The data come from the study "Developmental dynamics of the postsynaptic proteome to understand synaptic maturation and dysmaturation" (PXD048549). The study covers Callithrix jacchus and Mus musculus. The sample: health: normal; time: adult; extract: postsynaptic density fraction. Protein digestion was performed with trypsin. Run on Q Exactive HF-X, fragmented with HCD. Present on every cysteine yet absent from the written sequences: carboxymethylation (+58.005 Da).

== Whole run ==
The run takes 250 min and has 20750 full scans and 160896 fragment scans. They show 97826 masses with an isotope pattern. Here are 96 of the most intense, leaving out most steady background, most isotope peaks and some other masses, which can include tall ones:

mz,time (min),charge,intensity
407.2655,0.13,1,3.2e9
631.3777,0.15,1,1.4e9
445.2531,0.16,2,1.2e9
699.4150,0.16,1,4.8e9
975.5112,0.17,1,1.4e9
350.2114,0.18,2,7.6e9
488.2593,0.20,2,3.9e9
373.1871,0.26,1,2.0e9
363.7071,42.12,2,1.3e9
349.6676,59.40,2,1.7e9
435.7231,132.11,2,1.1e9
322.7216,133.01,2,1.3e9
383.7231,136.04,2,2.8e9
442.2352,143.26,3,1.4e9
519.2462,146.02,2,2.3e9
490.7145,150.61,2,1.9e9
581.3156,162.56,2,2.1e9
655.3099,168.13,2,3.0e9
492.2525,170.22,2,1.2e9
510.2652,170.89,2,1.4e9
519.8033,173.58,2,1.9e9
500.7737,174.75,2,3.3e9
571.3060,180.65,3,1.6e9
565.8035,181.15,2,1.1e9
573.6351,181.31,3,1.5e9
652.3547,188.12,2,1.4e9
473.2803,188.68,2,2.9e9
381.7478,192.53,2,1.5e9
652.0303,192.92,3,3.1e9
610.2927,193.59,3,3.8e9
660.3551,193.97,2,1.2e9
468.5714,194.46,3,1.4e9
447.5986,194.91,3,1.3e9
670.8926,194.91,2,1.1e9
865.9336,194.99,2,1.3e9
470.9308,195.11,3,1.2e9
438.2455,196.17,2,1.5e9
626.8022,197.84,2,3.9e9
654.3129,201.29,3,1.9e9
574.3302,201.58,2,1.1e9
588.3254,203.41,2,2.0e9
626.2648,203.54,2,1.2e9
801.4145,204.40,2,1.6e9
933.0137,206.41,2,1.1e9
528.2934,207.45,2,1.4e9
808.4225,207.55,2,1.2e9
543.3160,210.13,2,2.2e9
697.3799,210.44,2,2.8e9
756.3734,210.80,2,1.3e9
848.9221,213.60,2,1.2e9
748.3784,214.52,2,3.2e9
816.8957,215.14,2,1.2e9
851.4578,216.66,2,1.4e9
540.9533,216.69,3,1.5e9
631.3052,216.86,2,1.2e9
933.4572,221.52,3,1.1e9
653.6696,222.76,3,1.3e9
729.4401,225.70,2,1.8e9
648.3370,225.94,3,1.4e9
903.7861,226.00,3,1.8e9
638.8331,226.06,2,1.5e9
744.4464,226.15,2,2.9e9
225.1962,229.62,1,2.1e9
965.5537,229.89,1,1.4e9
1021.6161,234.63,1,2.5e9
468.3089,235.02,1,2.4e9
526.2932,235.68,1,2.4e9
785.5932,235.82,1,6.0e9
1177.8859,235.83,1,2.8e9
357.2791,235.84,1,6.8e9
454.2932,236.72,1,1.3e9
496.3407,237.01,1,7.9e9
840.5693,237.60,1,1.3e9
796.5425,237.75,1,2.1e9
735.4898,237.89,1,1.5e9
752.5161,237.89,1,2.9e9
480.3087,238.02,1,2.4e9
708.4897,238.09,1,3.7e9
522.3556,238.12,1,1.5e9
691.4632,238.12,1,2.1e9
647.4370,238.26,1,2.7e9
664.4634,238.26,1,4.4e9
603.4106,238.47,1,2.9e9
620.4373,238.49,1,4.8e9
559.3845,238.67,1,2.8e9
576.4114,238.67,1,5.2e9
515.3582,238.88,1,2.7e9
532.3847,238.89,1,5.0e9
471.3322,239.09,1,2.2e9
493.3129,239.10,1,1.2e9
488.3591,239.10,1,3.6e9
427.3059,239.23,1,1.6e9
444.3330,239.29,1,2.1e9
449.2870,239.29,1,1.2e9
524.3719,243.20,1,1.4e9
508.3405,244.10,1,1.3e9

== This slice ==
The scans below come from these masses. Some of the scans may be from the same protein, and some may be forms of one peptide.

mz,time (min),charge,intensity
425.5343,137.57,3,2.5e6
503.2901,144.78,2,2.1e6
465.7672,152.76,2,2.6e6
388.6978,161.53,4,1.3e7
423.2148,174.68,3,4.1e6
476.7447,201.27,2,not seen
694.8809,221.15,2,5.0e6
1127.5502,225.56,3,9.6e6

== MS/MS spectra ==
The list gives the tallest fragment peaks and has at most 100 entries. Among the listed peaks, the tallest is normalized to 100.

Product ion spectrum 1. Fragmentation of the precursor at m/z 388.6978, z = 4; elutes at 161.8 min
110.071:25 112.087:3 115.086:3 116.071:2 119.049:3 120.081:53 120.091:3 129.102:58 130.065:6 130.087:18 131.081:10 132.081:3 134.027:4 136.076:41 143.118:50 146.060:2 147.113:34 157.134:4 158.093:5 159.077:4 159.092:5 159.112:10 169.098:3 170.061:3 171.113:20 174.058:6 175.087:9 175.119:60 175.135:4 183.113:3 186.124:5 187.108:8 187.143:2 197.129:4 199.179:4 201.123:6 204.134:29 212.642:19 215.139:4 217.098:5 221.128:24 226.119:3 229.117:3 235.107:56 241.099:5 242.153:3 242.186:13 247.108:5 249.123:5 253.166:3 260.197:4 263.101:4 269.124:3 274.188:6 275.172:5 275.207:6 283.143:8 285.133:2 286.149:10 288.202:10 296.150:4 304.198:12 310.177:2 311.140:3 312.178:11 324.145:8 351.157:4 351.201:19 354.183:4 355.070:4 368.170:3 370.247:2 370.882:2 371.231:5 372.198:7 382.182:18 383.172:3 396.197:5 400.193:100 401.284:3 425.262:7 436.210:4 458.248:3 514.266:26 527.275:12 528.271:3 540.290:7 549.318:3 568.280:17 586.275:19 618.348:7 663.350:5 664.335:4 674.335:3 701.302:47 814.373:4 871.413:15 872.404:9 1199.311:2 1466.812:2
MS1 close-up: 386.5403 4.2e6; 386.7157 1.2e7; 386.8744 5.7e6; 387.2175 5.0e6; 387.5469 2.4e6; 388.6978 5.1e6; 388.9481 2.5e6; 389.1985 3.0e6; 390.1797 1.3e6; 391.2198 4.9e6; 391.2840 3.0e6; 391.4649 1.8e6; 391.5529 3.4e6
Best match: ERNPALGIDCLHR 99%
From: T-complex protein 1 subunit epsilon (LOC118149125, F6Y1Q5)
Peak labels: 400.193: b3+; 175.119: y1+; 701.302: y5+; 110.071: H immonium; 586.275: y4+; 382.182: b3-H2O+; 568.280: b5+; 871.413: y7+; 312.178: y2+; 286.149: b2+; 372.198: a3+; 425.262: y3+; 540.290: a5+; 249.123: b4++; 663.350: b6-H2O+; 158.093: y1-NH3+; 814.373: y6+; 351.157: y5++; 664.335: b6-NH3+; 436.210: y7++; 112.087: R-NH3 immonium; 528.271: y9++; 383.172: b3-NH3+; 269.124: b2-NH3+; 285.133: y4-NH3++

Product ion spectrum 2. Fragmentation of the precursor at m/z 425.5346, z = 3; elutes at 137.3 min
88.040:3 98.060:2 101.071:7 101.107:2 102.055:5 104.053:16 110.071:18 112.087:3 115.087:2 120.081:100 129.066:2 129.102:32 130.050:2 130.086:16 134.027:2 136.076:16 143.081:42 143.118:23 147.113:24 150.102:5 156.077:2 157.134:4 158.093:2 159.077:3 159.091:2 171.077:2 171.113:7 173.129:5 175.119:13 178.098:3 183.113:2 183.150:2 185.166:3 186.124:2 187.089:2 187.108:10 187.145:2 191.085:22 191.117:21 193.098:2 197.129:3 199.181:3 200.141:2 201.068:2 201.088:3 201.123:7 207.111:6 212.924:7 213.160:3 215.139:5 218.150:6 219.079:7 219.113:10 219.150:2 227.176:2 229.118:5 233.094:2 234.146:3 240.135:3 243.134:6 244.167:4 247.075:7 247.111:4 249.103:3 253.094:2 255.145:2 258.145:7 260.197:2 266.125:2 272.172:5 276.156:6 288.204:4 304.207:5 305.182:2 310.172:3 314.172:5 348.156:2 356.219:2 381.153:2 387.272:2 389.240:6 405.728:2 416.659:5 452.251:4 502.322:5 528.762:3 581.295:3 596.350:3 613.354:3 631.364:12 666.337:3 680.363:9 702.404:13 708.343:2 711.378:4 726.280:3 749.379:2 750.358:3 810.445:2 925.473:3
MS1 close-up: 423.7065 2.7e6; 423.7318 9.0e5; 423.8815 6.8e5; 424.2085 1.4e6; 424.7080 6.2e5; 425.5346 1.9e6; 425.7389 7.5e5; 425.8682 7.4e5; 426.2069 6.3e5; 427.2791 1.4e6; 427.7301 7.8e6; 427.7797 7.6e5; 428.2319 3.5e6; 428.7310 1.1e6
Best match: SMMDVDHQIAK 95%
From: T-complex protein 1 subunit epsilon (LOC118149125, F6Y1Q5)
Peak labels: 129.102: y1-H2O+; 147.113: y1+; 191.085: a2+; 110.071: H immonium; 130.086: y1-NH3+; 104.053: M immonium; 101.071: Q immonium; 219.079: b2+; 201.123: y2-NH3+; 218.150: y2+; 711.378: y6+; 925.473: y8+; 88.040: D immonium; 596.350: y5+; 528.762: y9++; 810.445: y7+; 200.141: y2-H2O+; 405.728: y7++; 201.068: b2-H2O+; 101.107: K immonium

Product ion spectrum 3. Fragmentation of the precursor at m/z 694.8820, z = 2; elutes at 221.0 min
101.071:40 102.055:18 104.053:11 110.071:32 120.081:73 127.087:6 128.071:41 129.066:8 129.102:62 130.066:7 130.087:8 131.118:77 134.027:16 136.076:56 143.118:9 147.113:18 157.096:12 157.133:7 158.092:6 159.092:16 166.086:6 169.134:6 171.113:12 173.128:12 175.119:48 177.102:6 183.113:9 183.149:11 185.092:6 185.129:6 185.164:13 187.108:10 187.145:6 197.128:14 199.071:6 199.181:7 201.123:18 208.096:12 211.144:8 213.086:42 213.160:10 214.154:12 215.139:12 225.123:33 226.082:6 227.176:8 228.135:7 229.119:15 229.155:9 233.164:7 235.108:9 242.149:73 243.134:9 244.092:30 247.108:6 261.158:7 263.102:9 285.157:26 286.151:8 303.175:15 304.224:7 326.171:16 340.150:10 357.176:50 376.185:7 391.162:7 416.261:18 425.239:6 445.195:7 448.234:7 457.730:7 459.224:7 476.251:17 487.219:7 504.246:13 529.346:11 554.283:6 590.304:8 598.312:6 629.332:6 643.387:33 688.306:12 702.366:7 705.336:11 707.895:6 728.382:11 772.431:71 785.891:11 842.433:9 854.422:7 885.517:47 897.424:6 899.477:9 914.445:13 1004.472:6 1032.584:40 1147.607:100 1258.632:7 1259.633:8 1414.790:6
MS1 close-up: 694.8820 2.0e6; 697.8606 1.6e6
Best match: LQDFIENLLQR 99%
From: Zinc finger protein 365 (ZNF365, A0A2R8P3V0)
Peak labels: 1147.607: y9+; 120.081: F immonium; 242.149: b2+; 772.431: y6+; 357.176: b3+; 175.119: y1+; 885.517: y7+; 101.071: Q immonium; 1032.584: y8+; 643.387: y5+; 225.123: b2-NH3+; 416.261: y3+; 102.055: E immonium; 476.251: a4+; 303.175: y2+; 504.246: b4+; 214.154: a2+; 529.346: y4+; 340.150: b3-NH3+; 286.151: y2-NH3+; 1259.633: y10-NH3+ M+1; 391.162: internal QDF; 487.219: b4-NH3+; 1258.632: y10-NH3+; 376.185: internal DFI; 629.332: y10-H2O++; 158.092: y1-NH3+

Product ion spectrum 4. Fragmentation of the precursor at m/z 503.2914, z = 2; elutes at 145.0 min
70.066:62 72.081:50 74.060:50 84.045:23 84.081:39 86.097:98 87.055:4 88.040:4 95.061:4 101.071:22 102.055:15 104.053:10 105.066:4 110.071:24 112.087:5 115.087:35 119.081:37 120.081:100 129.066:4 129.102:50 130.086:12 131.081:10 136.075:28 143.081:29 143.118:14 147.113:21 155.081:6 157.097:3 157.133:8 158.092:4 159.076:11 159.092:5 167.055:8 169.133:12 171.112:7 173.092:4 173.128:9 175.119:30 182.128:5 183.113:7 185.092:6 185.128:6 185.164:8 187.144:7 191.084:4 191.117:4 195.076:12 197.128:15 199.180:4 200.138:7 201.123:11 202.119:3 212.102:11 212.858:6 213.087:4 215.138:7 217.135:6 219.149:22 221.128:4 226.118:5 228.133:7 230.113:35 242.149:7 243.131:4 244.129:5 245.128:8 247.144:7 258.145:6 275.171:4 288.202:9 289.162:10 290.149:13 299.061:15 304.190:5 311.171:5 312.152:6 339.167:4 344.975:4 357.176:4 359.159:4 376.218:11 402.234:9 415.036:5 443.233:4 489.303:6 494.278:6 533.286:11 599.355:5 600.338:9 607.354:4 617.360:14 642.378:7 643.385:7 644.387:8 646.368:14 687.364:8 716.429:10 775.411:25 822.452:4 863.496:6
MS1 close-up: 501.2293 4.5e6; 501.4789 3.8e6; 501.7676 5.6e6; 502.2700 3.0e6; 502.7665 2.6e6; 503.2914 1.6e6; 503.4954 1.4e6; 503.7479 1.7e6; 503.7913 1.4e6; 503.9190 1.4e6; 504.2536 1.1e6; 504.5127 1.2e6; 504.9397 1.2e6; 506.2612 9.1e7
Best match: AAFVQLTQK 99%
From: Zinc finger protein 365 (ZNF365, A0A2R8P3V0)
Peak labels: 120.081: F immonium; 86.097: L/I immonium; 72.081: V immonium; 129.102: y1-H2O+; 74.060: T immonium; 84.081: K-NH3 immonium; 115.087: a2+; 143.081: b2+; 84.045: Q-NH3 immonium; 101.071: Q immonium; 147.113: y1+; 617.360: y5+; 290.149: b3+; 130.086: y1-NH3+; 376.218: y3+; 716.429: y6+; 600.338: y5-NH3+; 863.496: y7+; 489.303: y4+; 258.145: y2-NH3+; 599.355: y5-H2O+; 275.171: y2+

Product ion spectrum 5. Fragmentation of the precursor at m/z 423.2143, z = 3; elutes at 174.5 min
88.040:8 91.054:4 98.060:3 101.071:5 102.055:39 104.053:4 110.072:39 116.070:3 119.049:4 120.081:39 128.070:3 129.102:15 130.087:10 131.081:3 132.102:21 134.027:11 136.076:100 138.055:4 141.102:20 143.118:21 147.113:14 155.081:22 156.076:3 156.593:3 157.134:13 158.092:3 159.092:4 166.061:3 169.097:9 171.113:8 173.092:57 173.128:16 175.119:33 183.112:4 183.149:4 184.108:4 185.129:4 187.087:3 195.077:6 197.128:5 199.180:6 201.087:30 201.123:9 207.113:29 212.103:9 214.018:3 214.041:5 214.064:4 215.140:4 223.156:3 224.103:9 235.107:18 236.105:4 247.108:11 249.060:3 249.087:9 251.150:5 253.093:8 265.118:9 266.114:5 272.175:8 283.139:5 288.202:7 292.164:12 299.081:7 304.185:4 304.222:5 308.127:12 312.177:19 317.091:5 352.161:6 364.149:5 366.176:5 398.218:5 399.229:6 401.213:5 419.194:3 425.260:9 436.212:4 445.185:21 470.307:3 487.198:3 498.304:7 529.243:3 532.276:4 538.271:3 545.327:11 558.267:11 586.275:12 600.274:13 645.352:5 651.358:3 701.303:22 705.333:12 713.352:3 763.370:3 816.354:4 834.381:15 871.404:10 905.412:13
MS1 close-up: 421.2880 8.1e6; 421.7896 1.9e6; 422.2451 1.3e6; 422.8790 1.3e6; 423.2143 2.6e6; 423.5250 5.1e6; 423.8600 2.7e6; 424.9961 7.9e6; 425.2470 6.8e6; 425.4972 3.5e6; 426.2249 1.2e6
Best match: NPALGIDCLHR isolated at M+1 99%
From: T-complex protein 1 subunit epsilon (LOC118149125, F6Y1Q5)
Peak labels: 110.072: H immonium; 175.119: y1+; 701.303: y5+; 312.177: y2+; 586.275: y4+; 871.404: y7+; 212.103: b2+; 425.260: y3+; 88.040: D immonium; 195.077: b2-NH3+; 266.114: b3-NH3+; 283.139: b3+; 436.212: y7++; 184.108: a2+; 158.092: y1-NH3+; 156.593: y2++

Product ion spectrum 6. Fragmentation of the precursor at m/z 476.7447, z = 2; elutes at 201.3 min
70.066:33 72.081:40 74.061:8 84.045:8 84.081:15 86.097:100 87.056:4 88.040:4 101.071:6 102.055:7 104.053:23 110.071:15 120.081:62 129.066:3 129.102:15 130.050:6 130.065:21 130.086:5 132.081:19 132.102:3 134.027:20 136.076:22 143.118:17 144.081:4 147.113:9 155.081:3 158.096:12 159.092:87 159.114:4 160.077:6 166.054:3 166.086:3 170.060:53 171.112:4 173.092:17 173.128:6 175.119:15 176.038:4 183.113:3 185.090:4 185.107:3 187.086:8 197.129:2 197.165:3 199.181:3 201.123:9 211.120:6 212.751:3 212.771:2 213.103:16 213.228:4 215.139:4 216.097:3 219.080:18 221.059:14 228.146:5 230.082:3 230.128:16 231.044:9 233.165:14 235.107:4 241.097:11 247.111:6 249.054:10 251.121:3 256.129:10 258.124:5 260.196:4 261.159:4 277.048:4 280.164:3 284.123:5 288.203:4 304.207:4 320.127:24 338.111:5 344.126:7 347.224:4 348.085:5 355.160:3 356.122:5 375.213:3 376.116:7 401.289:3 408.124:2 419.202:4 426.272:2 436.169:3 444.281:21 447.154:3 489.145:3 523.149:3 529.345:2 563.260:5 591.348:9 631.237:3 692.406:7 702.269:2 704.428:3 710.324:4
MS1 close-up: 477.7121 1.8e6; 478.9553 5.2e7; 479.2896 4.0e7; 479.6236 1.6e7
Best match: CSLFPSLK 99%
From: Zinc finger protein 365 (ZNF365, A0A2R8P3V0)
Peak labels: 86.097: L/I immonium; 120.081: F immonium; 70.066: P immonium; 444.281: y4+; 134.027: a1+; 129.102: y1-H2O+; 84.081: K-NH3 immonium; 221.059: a2+; 249.054: b2+; 231.044: b2-H2O+; 147.113: y1+; 591.348: y5+; 344.126: b3-H2O+; 130.086: y1-NH3+; 347.224: y3+; 260.196: y2+; 704.428: y6+; 426.272: y4-H2O+

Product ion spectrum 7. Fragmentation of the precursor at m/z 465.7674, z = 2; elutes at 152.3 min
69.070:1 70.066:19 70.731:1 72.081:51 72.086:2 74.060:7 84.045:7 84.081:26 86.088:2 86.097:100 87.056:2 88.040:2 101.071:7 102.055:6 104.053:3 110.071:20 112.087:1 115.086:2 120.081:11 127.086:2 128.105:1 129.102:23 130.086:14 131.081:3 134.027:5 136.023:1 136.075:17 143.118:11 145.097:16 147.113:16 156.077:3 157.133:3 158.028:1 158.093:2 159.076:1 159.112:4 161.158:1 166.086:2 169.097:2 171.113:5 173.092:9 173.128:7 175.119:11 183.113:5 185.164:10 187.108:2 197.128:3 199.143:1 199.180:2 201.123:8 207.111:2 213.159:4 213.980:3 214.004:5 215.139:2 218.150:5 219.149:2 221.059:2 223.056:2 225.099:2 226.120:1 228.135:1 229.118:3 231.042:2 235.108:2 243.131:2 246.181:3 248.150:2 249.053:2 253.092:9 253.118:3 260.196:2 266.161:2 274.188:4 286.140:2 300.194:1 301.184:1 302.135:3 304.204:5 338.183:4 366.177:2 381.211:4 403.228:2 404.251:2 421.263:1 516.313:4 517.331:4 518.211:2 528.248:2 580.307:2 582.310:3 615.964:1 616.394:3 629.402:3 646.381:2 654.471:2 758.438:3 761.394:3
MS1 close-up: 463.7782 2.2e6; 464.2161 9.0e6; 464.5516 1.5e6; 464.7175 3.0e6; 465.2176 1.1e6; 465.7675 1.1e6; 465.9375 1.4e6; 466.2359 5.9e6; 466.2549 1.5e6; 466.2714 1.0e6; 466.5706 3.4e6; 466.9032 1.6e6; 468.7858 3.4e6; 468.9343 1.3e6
Best match: TAELLEVR 99%
From: Zinc finger protein 365 (ZNF365, A0A2R8P3V0)
Peak labels: 86.097: L/I immonium; 72.081: V immonium; 145.097: a2+; 175.119: y1+; 173.092: b2+; 84.045: E-H2O immonium; 74.060: a1+; 102.055: E immonium; 516.313: y4+; 274.188: y2+; 758.438: y6+; 629.402: y5+; 302.135: b3+; 403.228: y3+; 158.093: y1-NH3+; 112.087: R-NH3 immonium

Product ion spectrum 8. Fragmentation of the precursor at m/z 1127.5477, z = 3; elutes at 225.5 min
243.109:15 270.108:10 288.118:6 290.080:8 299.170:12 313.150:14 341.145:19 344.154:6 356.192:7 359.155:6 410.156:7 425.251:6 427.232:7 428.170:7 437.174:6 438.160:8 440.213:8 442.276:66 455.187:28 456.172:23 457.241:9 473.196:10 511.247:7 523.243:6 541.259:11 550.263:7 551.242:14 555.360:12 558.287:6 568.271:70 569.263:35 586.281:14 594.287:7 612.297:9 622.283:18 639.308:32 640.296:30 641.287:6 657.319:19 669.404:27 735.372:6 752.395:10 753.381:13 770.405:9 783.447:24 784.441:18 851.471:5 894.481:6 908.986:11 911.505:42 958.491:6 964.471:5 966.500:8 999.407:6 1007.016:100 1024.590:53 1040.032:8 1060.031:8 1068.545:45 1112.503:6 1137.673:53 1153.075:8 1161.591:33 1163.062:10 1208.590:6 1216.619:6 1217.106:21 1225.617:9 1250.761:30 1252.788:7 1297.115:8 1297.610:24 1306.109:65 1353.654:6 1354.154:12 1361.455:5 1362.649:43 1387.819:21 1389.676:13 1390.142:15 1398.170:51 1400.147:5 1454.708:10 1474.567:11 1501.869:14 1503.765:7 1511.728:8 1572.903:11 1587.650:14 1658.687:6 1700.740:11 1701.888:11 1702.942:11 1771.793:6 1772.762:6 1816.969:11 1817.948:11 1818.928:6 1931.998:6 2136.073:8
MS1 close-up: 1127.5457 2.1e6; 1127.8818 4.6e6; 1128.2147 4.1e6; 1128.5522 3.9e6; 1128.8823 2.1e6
Best match: ETGANLAICQWGFDDEANHLLLQNNLPAVR 99%
From: T-complex protein 1 subunit epsilon (LOC118149125, F6Y1Q5)
Peak labels: 568.271: b6-H2O+; 442.276: y4+; 1306.109: y22++; 1137.673: y10+; 1024.590: y9+; 1398.170: y24++; 1068.545: y19++; 1362.649: y23++; 911.505: y8+; 569.263: b6-NH3+; 1161.591: y20++; 639.308: b7-H2O+; 1250.761: y11+; 640.296: b7-NH3+; 455.187: b5-H2O+; 669.404: y6+; 783.447: y7+; 1297.610: y22-NH3++; 456.172: b5-NH3+; 1387.819: y12+; 1217.106: y21-NH3++; 657.319: b7+; 341.145: b4-H2O+; 243.109: internal QN; 586.281: b6+; 1501.869: y13+; 1389.676: y24-NH3++; 753.381: b8-NH3+; 1354.154: y23-NH3++; 299.170: internal ANL; 555.360: y5+; 1572.903: y14+; 1816.969: y16+; 908.986: y16++; 1454.708: y25++; 270.108: b3-H2O+; 752.395: b8-H2O+; 473.196: b5+; 770.405: b8+; 1225.617: y21++; 2136.073: y19+; 1060.031: y19-NH3++; 1153.075: y20-NH3++; 966.500: y17++; 290.080: internal CQ; 1040.032: y18++; 1297.115: y22-H2O++; 1511.728: y26++; 356.192: internal LQN; 288.118: b3+; 558.287: a6+; 894.481: y8-NH3+; 425.251: y4-NH3+; 1931.998: y17+; 344.154: internal TGAN; 1216.619: y21-H2O++; 1353.654: y23-H2O++; 359.155: b4+; 851.471: y15++

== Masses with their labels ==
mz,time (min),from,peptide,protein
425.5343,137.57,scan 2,SMMDVDHQIAK,T-complex protein 1 subunit epsilon (F6Y1Q5)
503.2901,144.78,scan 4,AAFVQLTQK,ZNF365
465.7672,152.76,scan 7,TAELLEVR,ZNF365
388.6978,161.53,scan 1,ERNPALGIDCLHR,T-complex protein 1 subunit epsilon (F6Y1Q5)
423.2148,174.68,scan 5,NPALGIDCLHR isolated at M+1,T-complex protein 1 subunit epsilon (F6Y1Q5)
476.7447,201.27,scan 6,CSLFPSLK,ZNF365
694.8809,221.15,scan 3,LQDFIENLLQR,ZNF365
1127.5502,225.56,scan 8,ETGANLAICQWGFDDEANHLLLQNNLPAVR,T-complex protein 1 subunit epsilon (F6Y1Q5)

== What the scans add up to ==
- Scans 1, 2, 5 and 8: 4 peptides of T-complex protein 1 subunit epsilon (LOC118149125, F6Y1Q5). These scans cover residues 79-89, 294-323 and 484-496 of its 541 residues.
- Scans 3, 4, 6 and 7: 4 peptides of Zinc finger protein 365 (ZNF365, A0A2R8P3V0). These scans cover residues 91-98, 220-236 and 300-310 of its 436 residues.